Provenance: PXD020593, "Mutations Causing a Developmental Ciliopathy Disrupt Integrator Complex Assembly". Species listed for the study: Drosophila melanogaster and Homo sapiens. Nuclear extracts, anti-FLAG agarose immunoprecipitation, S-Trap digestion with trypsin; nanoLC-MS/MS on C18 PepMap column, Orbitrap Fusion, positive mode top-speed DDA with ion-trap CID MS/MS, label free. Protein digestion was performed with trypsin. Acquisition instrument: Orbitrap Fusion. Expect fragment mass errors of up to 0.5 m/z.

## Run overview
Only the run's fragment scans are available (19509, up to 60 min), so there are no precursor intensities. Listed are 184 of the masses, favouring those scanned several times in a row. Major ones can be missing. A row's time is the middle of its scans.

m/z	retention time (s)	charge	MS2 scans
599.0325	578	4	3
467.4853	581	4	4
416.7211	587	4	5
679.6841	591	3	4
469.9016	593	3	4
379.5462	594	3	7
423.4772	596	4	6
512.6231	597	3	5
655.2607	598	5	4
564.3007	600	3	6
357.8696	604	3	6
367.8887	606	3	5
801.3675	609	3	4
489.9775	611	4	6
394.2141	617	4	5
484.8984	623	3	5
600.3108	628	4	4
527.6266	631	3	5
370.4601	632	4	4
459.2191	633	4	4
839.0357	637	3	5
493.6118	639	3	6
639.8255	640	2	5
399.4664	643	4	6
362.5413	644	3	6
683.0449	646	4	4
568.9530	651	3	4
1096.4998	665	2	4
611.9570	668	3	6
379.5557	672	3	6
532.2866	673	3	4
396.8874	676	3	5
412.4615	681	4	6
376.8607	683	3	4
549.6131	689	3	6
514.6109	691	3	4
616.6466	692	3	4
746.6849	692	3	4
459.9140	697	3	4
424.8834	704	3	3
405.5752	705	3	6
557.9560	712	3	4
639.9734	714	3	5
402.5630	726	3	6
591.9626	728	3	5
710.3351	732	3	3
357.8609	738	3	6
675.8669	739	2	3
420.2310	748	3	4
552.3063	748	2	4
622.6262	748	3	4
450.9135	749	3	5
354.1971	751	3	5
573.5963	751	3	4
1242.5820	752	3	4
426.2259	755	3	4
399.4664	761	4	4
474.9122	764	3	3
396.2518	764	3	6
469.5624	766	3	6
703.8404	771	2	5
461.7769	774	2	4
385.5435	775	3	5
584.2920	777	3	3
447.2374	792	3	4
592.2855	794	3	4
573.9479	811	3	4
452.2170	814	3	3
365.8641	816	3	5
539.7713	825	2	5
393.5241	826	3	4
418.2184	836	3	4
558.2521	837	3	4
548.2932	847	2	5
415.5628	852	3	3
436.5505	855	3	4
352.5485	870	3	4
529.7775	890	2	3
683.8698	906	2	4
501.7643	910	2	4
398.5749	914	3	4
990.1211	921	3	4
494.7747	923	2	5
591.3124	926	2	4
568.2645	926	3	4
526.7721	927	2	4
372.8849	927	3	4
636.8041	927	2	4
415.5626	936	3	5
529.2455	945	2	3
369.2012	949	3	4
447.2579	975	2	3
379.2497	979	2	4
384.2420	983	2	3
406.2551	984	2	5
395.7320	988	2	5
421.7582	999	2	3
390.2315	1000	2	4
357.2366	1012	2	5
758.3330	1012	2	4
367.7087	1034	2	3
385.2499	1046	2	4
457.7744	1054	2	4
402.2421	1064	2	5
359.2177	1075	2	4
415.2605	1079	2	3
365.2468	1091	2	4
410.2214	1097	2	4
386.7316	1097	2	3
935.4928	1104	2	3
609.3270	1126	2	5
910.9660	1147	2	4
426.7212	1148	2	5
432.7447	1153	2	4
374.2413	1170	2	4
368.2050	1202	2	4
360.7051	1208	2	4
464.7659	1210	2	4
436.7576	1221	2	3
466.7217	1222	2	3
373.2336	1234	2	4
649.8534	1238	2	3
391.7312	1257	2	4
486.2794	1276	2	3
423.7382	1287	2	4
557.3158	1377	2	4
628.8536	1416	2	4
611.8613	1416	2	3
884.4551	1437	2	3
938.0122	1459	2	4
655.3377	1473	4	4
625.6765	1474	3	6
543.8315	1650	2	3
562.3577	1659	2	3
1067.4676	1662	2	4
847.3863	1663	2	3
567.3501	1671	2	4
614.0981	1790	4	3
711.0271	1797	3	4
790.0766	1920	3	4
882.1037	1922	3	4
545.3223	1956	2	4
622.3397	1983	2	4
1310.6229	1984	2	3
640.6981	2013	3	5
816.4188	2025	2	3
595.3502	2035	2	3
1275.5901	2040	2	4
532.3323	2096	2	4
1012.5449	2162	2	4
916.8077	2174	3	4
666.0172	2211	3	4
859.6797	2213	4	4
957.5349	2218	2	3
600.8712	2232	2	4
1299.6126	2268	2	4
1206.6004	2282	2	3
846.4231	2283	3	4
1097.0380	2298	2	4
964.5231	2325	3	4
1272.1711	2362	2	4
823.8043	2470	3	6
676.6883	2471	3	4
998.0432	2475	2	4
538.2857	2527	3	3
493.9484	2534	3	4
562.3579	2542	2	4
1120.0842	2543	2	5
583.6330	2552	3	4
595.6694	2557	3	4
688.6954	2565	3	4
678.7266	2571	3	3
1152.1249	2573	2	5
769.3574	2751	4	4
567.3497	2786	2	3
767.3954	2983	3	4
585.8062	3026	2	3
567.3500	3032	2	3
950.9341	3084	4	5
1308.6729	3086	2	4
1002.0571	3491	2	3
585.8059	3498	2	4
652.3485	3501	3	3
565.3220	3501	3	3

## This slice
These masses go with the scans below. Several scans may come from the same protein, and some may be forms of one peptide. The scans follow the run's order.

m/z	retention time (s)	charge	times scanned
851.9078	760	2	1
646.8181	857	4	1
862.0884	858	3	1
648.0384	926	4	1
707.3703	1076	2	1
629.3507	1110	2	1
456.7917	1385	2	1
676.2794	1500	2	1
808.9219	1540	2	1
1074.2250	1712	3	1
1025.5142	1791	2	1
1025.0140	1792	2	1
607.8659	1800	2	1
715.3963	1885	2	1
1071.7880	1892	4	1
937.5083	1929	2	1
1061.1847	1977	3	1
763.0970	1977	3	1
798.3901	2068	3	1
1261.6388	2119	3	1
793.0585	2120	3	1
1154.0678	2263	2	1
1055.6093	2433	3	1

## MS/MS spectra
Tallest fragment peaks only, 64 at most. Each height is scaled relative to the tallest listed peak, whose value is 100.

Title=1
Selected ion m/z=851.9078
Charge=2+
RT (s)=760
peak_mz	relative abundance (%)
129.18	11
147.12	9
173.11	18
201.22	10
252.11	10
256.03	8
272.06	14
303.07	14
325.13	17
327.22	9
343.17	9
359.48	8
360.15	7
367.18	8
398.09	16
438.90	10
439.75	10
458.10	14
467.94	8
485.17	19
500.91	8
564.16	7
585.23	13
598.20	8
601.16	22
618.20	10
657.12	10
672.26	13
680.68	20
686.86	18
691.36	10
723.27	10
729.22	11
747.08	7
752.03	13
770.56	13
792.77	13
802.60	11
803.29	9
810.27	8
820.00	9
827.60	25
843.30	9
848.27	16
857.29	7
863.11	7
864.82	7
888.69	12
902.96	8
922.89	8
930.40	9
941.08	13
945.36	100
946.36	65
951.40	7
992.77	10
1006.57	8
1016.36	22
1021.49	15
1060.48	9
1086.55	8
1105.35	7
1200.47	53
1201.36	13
Fragment matches: 945.36 y10, 946.36 y10 13C, 1200.47 y13, 1016.36 y11, 680.68 y14++, 485.17 b5-H2O, 173.11 a2, 325.13 b4-H2O, 848.27 y9, 272.06 b3, 303.07 y3-H2O, 1201.36 y13 13C, 752.03 y16++, 343.17 b4, 147.12 y1, 1086.55 y12-NH3
Shortlist:
#1 TVAAC[+57.0215]PSAPPSANASSSK | 0.90
From: MYND-type zinc finger-containing chromatin reader Zmynd8 (Zmynd8, Q7KRS9, Drosophila melanogaster)

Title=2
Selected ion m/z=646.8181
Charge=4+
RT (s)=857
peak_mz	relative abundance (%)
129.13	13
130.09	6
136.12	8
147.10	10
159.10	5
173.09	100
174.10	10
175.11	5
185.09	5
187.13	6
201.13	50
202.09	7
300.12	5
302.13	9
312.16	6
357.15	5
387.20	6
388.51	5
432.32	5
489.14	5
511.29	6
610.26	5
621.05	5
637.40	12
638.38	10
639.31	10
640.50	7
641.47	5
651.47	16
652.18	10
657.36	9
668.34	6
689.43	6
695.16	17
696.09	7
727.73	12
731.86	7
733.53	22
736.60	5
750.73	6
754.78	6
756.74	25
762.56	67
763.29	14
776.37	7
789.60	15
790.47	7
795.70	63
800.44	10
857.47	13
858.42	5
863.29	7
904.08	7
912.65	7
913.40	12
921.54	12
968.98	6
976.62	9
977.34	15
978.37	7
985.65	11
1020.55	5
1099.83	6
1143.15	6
Fragment matches: 173.09 a2, 762.56 y19+++, 795.70 y20+++, 201.13 b2, 733.53 y18+++, 695.16 y17+++, 977.34 y8, 857.47 y14++, 129.13 y1-H2O, 921.54 y15++, 985.65 y16++, 800.44 y13++, 147.10 y1, 639.31 y5, 976.62 y16-H2O++, 657.36 y16+++, 978.37 y8 13C, 863.29 y7, 731.86 y12++, 776.37 y6, 1143.15 y19++, 511.29 y4, 387.20 b4, 300.12 b3, 432.32 y7++
Shortlist:
#1 SLVSDIQQNHNEELNSHQHQVK | 0.99
From: GIGYF family protein Gyf (Gyf, Q7KQM6, Drosophila melanogaster)

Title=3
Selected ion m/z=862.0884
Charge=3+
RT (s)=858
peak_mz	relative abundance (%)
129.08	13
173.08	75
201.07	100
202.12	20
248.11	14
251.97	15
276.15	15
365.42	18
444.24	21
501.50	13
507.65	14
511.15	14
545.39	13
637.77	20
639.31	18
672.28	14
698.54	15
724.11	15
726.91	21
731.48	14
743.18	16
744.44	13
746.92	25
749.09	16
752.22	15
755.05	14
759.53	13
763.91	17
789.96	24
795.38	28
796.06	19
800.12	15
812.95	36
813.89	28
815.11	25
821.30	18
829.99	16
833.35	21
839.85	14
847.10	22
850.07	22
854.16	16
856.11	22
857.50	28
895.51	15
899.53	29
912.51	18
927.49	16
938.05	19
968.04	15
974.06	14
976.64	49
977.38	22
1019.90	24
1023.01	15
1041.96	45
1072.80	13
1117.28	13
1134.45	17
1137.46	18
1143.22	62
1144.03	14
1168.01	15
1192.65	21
Same neutral mass as scan 2, at another charge and at about the same time. The peaks in common include scan 2's b2, y4, y5, y8, y14++ and y19++.
Fragment matches: 201.07 b2, 173.08 a2, 1143.22 y19++, 976.64 y16-H2O++, 1041.96 y17++, 857.50 y14++, 856.11 precursor-H2O+++, 977.38 y8, 1192.65 y20++, 833.35 y21+++, 639.31 y5, 511.15 y4, 129.08 y1-H2O
Shortlist:
#1 SLVSDIQQNHNEELNSHQHQVK | 0.99
From: GIGYF family protein Gyf (Gyf, Q7KQM6, Drosophila melanogaster)

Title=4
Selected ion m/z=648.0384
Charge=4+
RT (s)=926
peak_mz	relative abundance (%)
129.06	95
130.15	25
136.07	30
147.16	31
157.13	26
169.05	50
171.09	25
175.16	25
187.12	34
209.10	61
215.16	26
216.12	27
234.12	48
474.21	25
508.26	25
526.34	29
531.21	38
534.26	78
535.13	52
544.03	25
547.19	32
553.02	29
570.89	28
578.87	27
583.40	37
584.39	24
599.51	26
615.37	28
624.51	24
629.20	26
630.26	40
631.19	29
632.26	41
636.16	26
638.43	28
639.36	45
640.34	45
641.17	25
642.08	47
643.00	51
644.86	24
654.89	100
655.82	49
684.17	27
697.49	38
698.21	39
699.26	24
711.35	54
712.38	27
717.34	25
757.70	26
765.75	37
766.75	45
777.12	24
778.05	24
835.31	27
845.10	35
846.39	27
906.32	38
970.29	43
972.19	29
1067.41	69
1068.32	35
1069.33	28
Fragment matches: 654.89 b12++, 129.06 y1-H2O, 534.26 y10++, 1067.41 y10, 209.10 b2, 711.35 b13++, 234.12 y2, 970.29 y9, 698.21 y6, 583.40 y5, 1068.32 y10 13C, 147.16 y1, 136.07 Imm-Y, 972.19 b8, 553.02 b5, 570.89 b10++, 216.12 y2-H2O, 684.17 b6, 636.16 y18+++, 175.16 y3++, 508.26 b14+++
Shortlist:
#1 AHNDDMC[+57.0215]KPAPAITPSANDYADSK | 0.99
From: GIGYF family protein Gyf (Gyf, Q7KQM6, Drosophila melanogaster)

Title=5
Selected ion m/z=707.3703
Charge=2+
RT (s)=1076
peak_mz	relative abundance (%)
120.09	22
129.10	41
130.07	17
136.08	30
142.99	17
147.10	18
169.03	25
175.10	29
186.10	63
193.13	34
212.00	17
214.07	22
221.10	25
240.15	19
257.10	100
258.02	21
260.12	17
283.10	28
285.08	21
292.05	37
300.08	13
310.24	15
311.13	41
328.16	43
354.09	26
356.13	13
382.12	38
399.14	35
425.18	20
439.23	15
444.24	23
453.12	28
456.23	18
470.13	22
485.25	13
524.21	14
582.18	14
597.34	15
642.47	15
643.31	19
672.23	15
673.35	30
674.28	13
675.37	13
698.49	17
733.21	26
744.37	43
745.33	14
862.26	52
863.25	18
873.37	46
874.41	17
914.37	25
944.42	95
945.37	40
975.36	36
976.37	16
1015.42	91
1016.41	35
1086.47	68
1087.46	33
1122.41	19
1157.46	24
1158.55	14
Fragment matches: 257.10 b3, 944.42 y9, 1015.42 y10, 1086.47 y11, 186.10 b2, 873.37 y8, 744.37 y7, 328.16 b4, 129.10 y1-H2O, 311.13 b4-NH3, 945.37 y9 13C, 382.12 b5-NH3, 1016.41 y10 13C, 399.14 b5, 1087.46 y11 13C, 673.35 y6, 453.12 b6-NH3, 169.03 b2-NH3, 1157.46 y12, 444.24 y4, 470.13 b6, 147.10 y1, 260.12 y2, 698.49 precursor-H2O++, 874.41 y8 13C, 1158.55 y12 13C, 524.21 b7-NH3, 745.33 y7 13C, 300.08 a4, 674.28 y6 13C
Shortlist:
#1 ANAAAAAEANDALLK | 0.99
From: GIGYF family protein Gyf (Gyf, Q7KQM6, Drosophila melanogaster)

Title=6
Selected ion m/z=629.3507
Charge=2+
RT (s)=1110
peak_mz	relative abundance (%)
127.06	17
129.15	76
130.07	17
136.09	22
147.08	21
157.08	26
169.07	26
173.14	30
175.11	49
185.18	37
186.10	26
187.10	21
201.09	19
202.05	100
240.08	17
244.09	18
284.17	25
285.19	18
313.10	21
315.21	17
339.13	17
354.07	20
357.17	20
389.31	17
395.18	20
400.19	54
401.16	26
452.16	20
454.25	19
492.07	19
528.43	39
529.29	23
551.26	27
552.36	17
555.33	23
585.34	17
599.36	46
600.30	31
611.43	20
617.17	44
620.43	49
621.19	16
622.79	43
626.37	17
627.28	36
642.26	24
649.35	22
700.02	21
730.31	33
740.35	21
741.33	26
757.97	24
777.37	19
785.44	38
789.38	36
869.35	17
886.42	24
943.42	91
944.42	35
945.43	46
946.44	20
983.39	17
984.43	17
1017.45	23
Fragment matches: 202.05 b2, 943.42 y9, 129.15 y1-H2O, 620.43 precursor-H2O++, 599.36 y5-H2O, 617.17 y5, 528.43 b6 or y10++, 944.42 y9 13C, 730.31 y6, 284.17 y2, 886.42 y8, 136.09 Imm-Y, 147.08 y1, 354.07 b4-H2O, 454.25 y4, 315.21 b3, 869.35 y8-NH3
Shortlist:
#1 SNIGGVIYGLHK | 0.99
From: Max-binding protein MNT (Mnt, M9NGP0, Drosophila melanogaster)

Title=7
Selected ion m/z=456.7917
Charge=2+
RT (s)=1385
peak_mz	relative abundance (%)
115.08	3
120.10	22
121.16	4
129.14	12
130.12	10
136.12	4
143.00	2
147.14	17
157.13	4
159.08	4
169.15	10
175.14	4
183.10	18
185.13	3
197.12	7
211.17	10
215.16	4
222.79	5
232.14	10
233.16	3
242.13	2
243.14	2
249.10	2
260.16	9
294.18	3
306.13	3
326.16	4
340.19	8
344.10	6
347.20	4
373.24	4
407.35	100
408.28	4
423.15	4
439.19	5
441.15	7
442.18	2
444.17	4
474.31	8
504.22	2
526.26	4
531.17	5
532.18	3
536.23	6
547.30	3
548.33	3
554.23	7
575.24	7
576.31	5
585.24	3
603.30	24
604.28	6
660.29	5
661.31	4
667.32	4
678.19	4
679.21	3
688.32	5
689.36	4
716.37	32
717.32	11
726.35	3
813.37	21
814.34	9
Fragment matches: 407.35 y7++, 716.37 y6, 603.30 y5, 813.37 y7, 147.14 y1, 129.14 y1-H2O, 717.32 y6 13C, 169.15 a2, 260.16 y2, 814.34 y7 13C, 474.31 y4, 197.12 b2, 604.28 y5 13C, 439.19 b4, 373.24 y3, 585.24 y5-H2O, 243.14 y2-NH3, 242.13 y2-H2O
Shortlist:
#1 VPLETLLK | 0.99
From: Mediator of RNA polymerase II transcription subunit 15 (MED15, Q9Y149, Drosophila melanogaster)

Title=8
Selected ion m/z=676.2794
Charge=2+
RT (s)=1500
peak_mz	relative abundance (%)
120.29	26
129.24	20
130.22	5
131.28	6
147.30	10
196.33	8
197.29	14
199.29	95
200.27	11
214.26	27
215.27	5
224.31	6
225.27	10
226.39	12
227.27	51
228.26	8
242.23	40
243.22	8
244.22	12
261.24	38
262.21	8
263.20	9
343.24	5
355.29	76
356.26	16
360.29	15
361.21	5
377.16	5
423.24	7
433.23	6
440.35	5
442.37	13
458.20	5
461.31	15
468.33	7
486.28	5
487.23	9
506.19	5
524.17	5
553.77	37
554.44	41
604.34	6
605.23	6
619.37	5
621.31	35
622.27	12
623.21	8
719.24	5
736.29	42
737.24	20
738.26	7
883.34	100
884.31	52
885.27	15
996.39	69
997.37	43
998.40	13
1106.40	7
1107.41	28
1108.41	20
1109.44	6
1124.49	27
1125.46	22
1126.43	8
Fragment matches: -
Shortlist: unknown

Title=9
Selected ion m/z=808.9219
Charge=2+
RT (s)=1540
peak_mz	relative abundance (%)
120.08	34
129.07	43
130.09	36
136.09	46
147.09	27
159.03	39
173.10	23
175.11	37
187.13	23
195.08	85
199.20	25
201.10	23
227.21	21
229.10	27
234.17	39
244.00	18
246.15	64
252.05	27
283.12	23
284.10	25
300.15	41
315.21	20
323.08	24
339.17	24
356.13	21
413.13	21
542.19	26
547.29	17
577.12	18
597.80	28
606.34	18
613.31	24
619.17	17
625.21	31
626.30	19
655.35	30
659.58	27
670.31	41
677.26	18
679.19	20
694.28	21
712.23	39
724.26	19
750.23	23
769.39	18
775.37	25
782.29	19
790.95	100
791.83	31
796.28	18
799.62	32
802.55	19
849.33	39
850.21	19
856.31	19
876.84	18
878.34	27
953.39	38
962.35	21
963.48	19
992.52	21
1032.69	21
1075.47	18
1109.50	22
Fragment matches: 136.09 Imm-Y, 129.07 y1-H2O, 300.15 b3, 234.17 y2, 159.03 a2, 712.23 y6, 849.33 y7, 799.62 precursor-H2O++, 625.21 y5, 655.35 b6, 659.58 y11++, 147.09 y1, 542.19 b5, 187.13 b2, 962.35 y8, 992.52 b9, 694.28 y6-H2O, 413.13 b4, 850.21 y7 13C, 1075.47 y9
Shortlist:
#1 GEILELIHSPYMSK | 0.99
From: Zinc finger protein ZIPIC (ZIPIC, Q9VAB8, Drosophila melanogaster)

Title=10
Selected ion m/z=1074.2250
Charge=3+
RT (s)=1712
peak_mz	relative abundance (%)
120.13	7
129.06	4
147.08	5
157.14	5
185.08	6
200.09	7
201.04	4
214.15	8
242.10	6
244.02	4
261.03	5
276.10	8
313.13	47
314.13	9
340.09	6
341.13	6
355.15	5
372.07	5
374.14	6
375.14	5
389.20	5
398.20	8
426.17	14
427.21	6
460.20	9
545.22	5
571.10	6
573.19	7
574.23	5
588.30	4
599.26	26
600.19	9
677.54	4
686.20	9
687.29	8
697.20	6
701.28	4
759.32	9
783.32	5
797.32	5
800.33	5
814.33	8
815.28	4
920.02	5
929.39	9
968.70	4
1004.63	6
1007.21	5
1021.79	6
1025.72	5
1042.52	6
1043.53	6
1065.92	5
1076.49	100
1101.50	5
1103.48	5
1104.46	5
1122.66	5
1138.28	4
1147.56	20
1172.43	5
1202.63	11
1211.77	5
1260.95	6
Fragment matches: 313.13 b3, 599.26 y5, 1147.56 y21++, 426.17 b4, 759.32 y21-H2O+++ or y21-NH3+++, 929.39 y8, 686.20 y6, 600.19 y5 13C, 398.20 a4, 814.33 y7, 573.19 b5, 120.13 Imm-F, 185.08 b2, 374.14 y3, 242.10 y2-H2O, 1042.52 y9, 800.33 b7, 147.08 y1, 797.32 y7-NH3, 1103.48 y20++, 783.32 b7-NH3, 545.22 a5, 129.06 y1-H2O, 701.28 b6, 815.28 y7 13C
Shortlist:
#1 IAQLFQVQSGNVVNHTALEELDQSPQNLK | 0.99
From: GIGYF family protein Gyf (Gyf, Q7KQM6, Drosophila melanogaster)

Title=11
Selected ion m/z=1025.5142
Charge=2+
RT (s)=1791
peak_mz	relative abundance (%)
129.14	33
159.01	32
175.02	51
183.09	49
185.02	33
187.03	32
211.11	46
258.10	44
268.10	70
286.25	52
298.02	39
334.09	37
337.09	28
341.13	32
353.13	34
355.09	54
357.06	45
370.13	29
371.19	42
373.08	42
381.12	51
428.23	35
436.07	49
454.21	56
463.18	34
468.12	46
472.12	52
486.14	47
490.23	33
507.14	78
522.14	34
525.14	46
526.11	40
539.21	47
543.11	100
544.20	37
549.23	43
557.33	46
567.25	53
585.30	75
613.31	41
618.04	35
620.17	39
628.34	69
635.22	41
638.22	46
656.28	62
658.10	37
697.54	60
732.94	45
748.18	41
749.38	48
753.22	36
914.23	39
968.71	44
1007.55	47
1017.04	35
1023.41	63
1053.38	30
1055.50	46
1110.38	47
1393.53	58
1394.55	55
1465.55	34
Fragment matches: 507.14 y4, 585.30 b6, 1023.41 y8, 656.28 b7, 697.54 y11++, 1393.53 y11, 1394.55 y11 13C, 567.25 b6-H2O, 175.02 y1, 381.12 b4-H2O, 183.09 a2, 486.14 b5, 1110.38 y9, 211.11 b2, 468.12 b5-H2O, 638.22 b7-H2O, 732.94 y12++, 748.18 y6, 635.22 y5, 298.02 b3, 753.22 b8, 159.01 Imm-W
Shortlist:
#1 LPSTSVAPWSFQLQNSMR picked at isotope +1 | 0.99
From: GIGYF family protein Gyf (Gyf, Q7KQM6, Drosophila melanogaster)

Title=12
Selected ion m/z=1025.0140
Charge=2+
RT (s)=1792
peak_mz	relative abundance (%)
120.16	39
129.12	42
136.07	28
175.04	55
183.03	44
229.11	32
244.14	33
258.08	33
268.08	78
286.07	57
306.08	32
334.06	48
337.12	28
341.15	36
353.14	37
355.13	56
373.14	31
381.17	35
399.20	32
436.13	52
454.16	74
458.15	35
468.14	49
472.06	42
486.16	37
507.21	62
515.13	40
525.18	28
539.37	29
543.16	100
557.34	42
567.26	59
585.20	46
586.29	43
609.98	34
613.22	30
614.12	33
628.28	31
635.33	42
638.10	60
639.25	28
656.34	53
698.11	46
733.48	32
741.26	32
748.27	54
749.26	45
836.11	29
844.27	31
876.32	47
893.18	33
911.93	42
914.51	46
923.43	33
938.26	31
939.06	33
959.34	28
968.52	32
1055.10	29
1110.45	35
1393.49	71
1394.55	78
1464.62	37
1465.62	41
Fragment matches: 1393.49 y11, 507.21 y4, 567.26 b6-H2O, 175.04 y1, 748.27 y6, 656.34 b7, 468.14 b5-H2O, 876.32 y7, 585.20 b6, 183.03 a2, 635.33 y5, 1465.62 y12 13C, 120.16 Imm-F, 486.16 b5, 1464.62 y12, 381.17 b4-H2O, 1110.45 y9, 306.08 y2, 399.20 b4, 968.52 y17++, 959.34 y17-H2O++
Shortlist:
#1 LPSTSVAPWSFQLQNSMR | 0.99
From: GIGYF family protein Gyf (Gyf, Q7KQM6, Drosophila melanogaster)

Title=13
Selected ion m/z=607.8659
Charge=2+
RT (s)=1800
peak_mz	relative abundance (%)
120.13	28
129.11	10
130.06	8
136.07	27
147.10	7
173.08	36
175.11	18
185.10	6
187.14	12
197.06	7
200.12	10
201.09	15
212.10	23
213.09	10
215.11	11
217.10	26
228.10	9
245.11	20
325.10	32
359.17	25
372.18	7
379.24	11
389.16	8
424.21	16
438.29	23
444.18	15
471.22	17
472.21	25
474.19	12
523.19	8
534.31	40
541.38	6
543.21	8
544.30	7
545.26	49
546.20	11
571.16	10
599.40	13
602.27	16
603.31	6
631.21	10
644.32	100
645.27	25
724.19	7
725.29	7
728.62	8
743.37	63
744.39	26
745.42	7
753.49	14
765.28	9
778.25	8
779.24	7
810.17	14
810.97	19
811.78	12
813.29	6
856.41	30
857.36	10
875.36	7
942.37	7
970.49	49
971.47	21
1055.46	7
Fragment matches: 644.32 y6, 743.37 y7, 970.49 y9, 545.26 y5, 534.31 y10++, 856.41 y8, 744.39 y7 13C, 217.10 a2, 359.17 b3, 645.27 y6 13C, 472.21 b4, 971.47 y9 13C, 245.11 b2, 175.11 y1, 471.22 y4-NH3, 444.18 a4, 546.20 y5 13C, 857.36 y8 13C, 571.16 b5, 543.21 a5, 389.16 y3
Shortlist:
#1 FPNLVVGVLTR | 0.99
From: General transcription factor IIH subunit 4 (mrn, Q9VUR1, Drosophila melanogaster)

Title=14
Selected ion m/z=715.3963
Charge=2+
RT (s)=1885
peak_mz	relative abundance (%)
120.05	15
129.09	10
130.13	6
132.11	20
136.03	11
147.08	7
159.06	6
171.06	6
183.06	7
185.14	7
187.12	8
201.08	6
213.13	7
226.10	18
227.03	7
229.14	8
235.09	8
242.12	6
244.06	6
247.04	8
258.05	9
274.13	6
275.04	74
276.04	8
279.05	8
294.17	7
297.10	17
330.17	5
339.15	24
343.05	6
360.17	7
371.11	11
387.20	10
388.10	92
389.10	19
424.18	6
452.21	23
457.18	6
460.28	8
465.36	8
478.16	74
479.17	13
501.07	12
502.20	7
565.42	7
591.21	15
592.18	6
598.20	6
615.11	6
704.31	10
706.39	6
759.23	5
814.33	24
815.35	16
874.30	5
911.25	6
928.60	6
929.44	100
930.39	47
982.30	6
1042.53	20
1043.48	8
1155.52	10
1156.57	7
Fragment matches: 929.44 y8, 388.10 b3, 275.04 b2, 478.16 y4, 930.39 y8 13C, 814.33 y7-H2O, 1042.53 y9, 389.10 b3 13C, 120.05 Imm-F, 591.21 y5, 479.17 y4 13C, 501.07 b4, 371.11 b3-NH3, 1155.52 y10, 704.31 y6, 129.09 y1-H2O, 258.05 b2-NH3, 465.36 y8++, 247.04 a2, 1043.48 y9 13C, 360.17 a3, 1156.57 y10 13C, 147.08 y1, 294.17 y2, 598.20 b5, 706.39 precursor-H2O++, 592.18 y5 13C
Shortlist:
#1 NC[+57.0215]LLPQILPSFK | 0.99
From: GIGYF family protein Gyf (Gyf, Q7KQM6, Drosophila melanogaster)

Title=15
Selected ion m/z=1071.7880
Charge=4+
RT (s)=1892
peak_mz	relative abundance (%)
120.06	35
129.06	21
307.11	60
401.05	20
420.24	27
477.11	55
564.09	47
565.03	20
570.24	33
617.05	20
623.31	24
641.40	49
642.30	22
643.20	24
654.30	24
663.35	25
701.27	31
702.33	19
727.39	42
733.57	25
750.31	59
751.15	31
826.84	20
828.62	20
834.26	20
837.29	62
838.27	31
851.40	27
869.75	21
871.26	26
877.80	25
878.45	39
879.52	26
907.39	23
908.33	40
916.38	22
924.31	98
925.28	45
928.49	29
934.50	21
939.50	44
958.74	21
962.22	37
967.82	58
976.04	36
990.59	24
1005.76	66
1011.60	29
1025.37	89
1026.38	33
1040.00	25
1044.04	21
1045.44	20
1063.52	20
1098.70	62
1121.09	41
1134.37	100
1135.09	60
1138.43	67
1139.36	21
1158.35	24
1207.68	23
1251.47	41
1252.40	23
Fragment matches: -
Shortlist: no reliable match

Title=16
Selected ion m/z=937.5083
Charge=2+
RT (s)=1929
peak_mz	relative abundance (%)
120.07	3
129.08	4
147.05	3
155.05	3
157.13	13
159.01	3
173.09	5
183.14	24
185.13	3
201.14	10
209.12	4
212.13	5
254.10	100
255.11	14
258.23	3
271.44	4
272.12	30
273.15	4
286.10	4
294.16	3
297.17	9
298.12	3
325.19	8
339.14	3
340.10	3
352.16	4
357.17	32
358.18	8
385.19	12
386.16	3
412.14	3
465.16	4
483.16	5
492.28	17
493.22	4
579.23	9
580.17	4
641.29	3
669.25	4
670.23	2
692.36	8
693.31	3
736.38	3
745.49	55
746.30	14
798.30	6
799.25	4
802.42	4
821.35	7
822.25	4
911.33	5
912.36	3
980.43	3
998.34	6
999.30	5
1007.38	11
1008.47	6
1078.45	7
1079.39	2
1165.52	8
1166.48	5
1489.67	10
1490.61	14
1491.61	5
Fragment matches: 254.10 b3-H2O, 745.49 y14++, 357.17 a4, 272.12 b3, 183.14 b2-H2O, 492.28 y4, 385.19 b4, 1007.38 y8, 1489.67 y14, 201.14 b2, 579.23 y5, 1165.52 y10, 692.36 y6, 1078.45 y9, 821.35 y7, 1008.47 y8 13C, 1166.48 y10 13C, 173.09 a2, 465.16 b5-NH3, 580.17 y5 13C, 493.22 y4 13C, 129.08 y1-H2O, 822.25 y7 13C, 693.31 y6 13C, 386.16 b4 13C, 120.07 Imm-F, 294.16 y2, 147.05 y1, 159.01 Imm-W, 1079.39 y9 13C
Shortlist:
#1 VTAIPGGLSAWELSPTFK | 0.99
From: General transcription factor IIH subunit 4 (mrn, Q9VUR1, Drosophila melanogaster)

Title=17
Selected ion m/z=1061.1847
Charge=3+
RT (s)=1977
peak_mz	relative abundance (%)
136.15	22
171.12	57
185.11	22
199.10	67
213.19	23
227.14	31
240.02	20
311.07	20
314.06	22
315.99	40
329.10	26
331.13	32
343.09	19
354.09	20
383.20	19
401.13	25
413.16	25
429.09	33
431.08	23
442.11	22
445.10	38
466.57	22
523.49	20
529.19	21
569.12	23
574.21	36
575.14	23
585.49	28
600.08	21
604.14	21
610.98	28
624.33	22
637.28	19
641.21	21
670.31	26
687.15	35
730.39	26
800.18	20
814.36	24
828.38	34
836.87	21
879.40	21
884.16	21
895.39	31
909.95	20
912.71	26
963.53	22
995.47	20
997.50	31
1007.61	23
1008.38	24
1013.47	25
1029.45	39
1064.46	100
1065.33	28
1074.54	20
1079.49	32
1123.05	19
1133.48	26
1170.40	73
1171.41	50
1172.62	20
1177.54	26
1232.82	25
Fragment matches: 1170.40 y10, 1171.41 y10 13C, 445.10 y4, 574.21 y5, 687.15 y6, 828.38 b7 or b16++, 331.13 y3, 997.50 b19-H2O++, 670.31 y6-NH3, 329.10 b3, 1177.54 y22++, 442.11 b4, 314.06 y3-NH3, 311.07 b3-H2O
Shortlist:
#1 ISQLWTVNNAAGVDADENLPEWAIENPSK | 0.90
From: GIGYF family protein Gyf (Gyf, Q7KQM6, Drosophila melanogaster)

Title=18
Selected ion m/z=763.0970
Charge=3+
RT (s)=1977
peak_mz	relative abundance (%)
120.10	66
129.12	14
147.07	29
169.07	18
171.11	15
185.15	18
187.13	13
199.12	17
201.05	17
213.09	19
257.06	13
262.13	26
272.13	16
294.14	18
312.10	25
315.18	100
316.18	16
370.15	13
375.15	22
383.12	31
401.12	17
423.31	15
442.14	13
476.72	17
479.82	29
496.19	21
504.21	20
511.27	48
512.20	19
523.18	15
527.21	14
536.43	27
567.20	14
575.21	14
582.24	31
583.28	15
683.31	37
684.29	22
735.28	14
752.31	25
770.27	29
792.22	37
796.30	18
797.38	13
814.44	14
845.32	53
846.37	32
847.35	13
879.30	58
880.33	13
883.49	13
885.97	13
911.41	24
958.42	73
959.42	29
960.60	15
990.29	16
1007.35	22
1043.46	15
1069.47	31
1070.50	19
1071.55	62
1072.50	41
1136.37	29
Fragment matches: 315.18 y3, 958.42 b8, 120.10 Imm-F, 1071.55 b9, 845.32 b7, 511.27 y5, 1072.50 b9 13C, 683.31 y7, 846.37 b7 13C, 1069.47 y11, 582.24 y6, 479.82 b8++, 959.42 b8 13C, 147.07 y1, 536.43 b9++, 911.41 y9, 512.20 y5 13C, 1070.50 y11 13C, 796.30 y8, 201.05 y2-NH3, 583.28 y6 13C, 423.31 b7++, 575.21 a5
Shortlist:
#1 TFRPTLELLFGTDITAPVPAK | 0.99
From: Mediator of RNA polymerase II transcription subunit 15 (MED15, Q9Y149, Drosophila melanogaster)

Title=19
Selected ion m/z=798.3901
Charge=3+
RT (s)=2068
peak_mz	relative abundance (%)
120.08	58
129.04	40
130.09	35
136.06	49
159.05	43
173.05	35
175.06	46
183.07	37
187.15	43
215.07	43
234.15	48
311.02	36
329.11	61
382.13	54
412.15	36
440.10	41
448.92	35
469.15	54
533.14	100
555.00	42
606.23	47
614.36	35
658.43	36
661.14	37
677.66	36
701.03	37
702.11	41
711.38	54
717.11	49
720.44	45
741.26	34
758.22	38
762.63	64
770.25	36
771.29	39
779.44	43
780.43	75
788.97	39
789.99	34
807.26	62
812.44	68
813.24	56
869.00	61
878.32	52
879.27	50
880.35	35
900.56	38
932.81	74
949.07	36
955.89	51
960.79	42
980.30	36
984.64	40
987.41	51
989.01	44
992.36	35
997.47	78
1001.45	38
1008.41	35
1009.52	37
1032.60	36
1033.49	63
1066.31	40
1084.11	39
Fragment matches: 533.14 y4, 997.47 y16++, 932.81 y15++, 812.44 y13++, 762.63 y12++, 869.00 y14++, 329.11 b4, 136.06 Imm-Y, 175.06 y1, 770.25 b8, 741.26 y6
Shortlist:
#1 GGITAEQIVSYLEQYAHPNM[+15.9949]R | 0.90
From: General transcription factor IIH subunit 4 (mrn, Q9VUR1, Drosophila melanogaster)

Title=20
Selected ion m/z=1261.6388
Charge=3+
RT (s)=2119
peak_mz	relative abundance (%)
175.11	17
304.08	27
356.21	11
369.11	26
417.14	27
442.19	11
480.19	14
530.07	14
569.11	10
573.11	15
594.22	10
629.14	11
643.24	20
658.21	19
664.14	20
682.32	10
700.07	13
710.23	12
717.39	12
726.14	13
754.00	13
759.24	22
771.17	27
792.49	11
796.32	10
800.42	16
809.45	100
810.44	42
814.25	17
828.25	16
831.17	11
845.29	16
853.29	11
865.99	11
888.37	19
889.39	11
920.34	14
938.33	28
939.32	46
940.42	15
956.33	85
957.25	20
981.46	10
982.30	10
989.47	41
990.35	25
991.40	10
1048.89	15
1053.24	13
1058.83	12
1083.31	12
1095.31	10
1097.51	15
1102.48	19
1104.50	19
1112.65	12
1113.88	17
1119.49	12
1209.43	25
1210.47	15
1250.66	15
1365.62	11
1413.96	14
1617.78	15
Fragment matches: 809.45 y14++, 956.33 b9, 939.32 b9-NH3, 989.47 y8, 938.33 b9-H2O, 304.08 y2, 417.14 y3, 990.35 y8 13C, 1209.43 b24++, 759.24 y6, 957.25 b9 13C, 658.21 y5, 1102.48 y9, 888.37 y7, 175.11 y1, 828.25 b8, 845.29 b17-H2O++, 940.42 b9-NH3 13C, 1617.78 y14, 1413.96 y26++, 1365.62 y25++, 889.39 y7 13C, 865.99 y15++
Shortlist:
#1 GQPTSTQQQPPALTNSATENLPGVDFLTETQLLER picked at isotope +1 | 0.85
#2 none of these | 0.15
From: GIGYF family protein Gyf (Gyf, Q7KQM6, Drosophila melanogaster)

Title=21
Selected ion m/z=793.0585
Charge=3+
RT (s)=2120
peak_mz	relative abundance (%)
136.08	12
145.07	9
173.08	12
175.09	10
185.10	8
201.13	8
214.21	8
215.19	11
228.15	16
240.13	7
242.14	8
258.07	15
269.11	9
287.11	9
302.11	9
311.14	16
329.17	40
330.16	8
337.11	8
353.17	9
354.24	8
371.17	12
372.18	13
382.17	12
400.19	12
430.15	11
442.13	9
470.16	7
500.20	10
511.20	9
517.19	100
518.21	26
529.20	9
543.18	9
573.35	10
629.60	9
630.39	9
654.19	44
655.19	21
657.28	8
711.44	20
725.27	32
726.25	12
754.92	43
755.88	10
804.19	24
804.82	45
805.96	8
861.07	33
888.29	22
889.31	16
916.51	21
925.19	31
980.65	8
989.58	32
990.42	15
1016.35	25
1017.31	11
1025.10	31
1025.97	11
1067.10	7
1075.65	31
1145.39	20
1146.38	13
Against scan 19, this peptide measures about 15.99 Da lighter. Shared peaks include that scan's b4 and y1. Moved by the same mass, divided by the ion's charge: that scan's y4 to 517.19, y6 to 725.27, y12++ to 754.92, y13++ to 804.82, y14++ to 861.07.
Fragment matches: 517.19 y4, 804.82 y13++, 654.19 y5, 754.92 y12++, 329.17 b4, 861.07 y14++, 989.58 y16++, 725.27 y6, 1025.10 y17++, 1075.65 y18++, 925.19 y15++, 518.21 y4 13C, 1016.35 y8, 888.29 y7, 655.19 y5 13C, 1145.39 y9, 711.44 y11++, 228.15 b3, 311.14 b4-H2O, 372.18 a5, 1146.38 y9 13C, 136.08 Imm-Y, 382.17 b5-H2O, 400.19 b5, 726.25 y6 13C, 1017.31 y8 13C, 175.09 y1, 573.35 y9++, 529.20 b6, 629.60 y10++, 511.20 b6-H2O, 657.28 b7
Shortlist:
#1 GGITAEQIVSYLEQYAHPNMR | 0.99
From: General transcription factor IIH subunit 4 (mrn, Q9VUR1, Drosophila melanogaster)

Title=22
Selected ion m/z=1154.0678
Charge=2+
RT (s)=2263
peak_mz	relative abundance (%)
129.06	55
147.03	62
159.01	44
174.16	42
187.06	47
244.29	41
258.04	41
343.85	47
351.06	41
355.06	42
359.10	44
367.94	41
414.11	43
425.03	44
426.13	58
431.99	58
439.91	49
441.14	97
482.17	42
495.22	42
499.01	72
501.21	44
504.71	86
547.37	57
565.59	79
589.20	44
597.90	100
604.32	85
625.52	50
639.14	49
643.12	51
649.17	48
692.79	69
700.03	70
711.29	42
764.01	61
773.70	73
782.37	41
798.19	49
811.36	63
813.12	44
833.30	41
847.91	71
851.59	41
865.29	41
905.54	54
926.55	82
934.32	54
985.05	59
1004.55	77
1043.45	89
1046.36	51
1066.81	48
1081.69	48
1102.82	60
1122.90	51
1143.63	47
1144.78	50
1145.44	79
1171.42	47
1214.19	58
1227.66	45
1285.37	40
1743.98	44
Fragment matches: 1145.44 precursor-H2O++, 1004.55 y10, 147.03 y1, 129.06 y1-H2O, 905.54 y9, 711.29 b7-H2O or y14++
Shortlist:
#1 KSSSHDSGTDITSVTLGDTTAVK | 0.45
#2 none of these | 0.55
From: Histone-lysine N-methyltransferase 2A (KMT2A, Q03164, Homo sapiens), if the peptide is right

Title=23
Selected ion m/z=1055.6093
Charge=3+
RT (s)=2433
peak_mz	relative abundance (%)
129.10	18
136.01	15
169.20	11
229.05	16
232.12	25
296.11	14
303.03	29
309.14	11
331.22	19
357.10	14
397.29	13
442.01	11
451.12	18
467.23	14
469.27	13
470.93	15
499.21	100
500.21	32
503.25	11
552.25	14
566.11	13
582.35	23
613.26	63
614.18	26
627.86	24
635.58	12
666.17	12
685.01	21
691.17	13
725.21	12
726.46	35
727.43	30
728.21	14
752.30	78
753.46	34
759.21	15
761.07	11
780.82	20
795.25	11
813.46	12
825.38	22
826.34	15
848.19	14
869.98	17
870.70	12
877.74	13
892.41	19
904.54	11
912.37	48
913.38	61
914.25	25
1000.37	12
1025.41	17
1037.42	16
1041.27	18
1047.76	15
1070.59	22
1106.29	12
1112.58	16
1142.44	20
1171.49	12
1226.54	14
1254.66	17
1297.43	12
Fragment matches: 499.21 y5, 752.30 b7, 613.26 y6, 912.37 y9, 726.46 y7, 753.46 b7 13C, 500.21 y5 13C, 303.03 y3, 614.18 y6 13C, 232.12 y2, 627.86 b11++, 582.35 b5, 825.38 y8, 1070.59 b20++, 451.12 b4-H2O, 1254.66 b11, 869.98 b16++, 1025.41 y10, 1112.58 y11, 136.01 Imm-Y, 826.34 y8 13C, 1226.54 y12, 469.27 b4
Shortlist:
#1 KVQLLGLPEYLISLNGLSNSLSVLNPVAGR | 0.99
From: GIGYF family protein Gyf (Gyf, Q7KQM6, Drosophila melanogaster)

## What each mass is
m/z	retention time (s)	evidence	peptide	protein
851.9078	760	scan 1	TVAAC[+57.0215]PSAPPSANASSSK	Zmynd8
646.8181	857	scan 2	SLVSDIQQNHNEELNSHQHQVK	Gyf
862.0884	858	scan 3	SLVSDIQQNHNEELNSHQHQVK	Gyf
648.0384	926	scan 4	AHNDDMC[+57.0215]KPAPAITPSANDYADSK	Gyf
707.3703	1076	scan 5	ANAAAAAEANDALLK	Gyf
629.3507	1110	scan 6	SNIGGVIYGLHK	Mnt
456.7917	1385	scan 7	VPLETLLK	MED15
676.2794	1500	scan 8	unknown	-
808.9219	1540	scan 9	GEILELIHSPYMSK	ZIPIC
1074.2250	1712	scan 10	IAQLFQVQSGNVVNHTALEELDQSPQNLK	Gyf
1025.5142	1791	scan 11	LPSTSVAPWSFQLQNSMR picked at isotope +1	Gyf
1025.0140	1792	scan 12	LPSTSVAPWSFQLQNSMR	Gyf
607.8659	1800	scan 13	FPNLVVGVLTR	mrn
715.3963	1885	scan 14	NC[+57.0215]LLPQILPSFK	Gyf
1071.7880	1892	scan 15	unknown	-
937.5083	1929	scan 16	VTAIPGGLSAWELSPTFK	mrn
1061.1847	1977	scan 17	ISQLWTVNNAAGVDADENLPEWAIENPSK	Gyf
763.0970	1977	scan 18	TFRPTLELLFGTDITAPVPAK	MED15
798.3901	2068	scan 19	GGITAEQIVSYLEQYAHPNM[+15.9949]R	mrn
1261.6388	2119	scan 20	GQPTSTQQQPPALTNSATENLPGVDFLTETQLLER picked at isotope +1	Gyf
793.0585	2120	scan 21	GGITAEQIVSYLEQYAHPNMR	mrn
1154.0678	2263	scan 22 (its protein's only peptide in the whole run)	KSSSHDSGTDITSVTLGDTTAVK (only a guess)	KMT2A, if the peptide is right (rests on one peptide)
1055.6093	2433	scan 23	KVQLLGLPEYLISLNGLSNSLSVLNPVAGR	Gyf

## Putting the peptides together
- Scans 2, 3, 4, 5, 10, 11, 12, 14, 17, 20 and 23: 9 peptides of GIGYF family protein Gyf (Gyf, Q7KQM6, Drosophila melanogaster). These scans cover residues 72-83, 328-356, 758-787, 882-916, 984-1012, 1022-1043, 1165-1182, 1215-1229 and 1510-1533 of its 1574 residues.
- Scans 7 and 18: 2 peptides of Mediator of RNA polymerase II transcription subunit 15 (MED15, Q9Y149, Drosophila melanogaster). These scans cover residues 534-541 and 586-606 of its 749 residues.
- Scans 13, 16, 19 and 21: 3 peptides of General transcription factor IIH subunit 4 (mrn, Q9VUR1, Drosophila melanogaster). These scans cover residues 117-134, 368-378 and 387-407 of its 499 residues.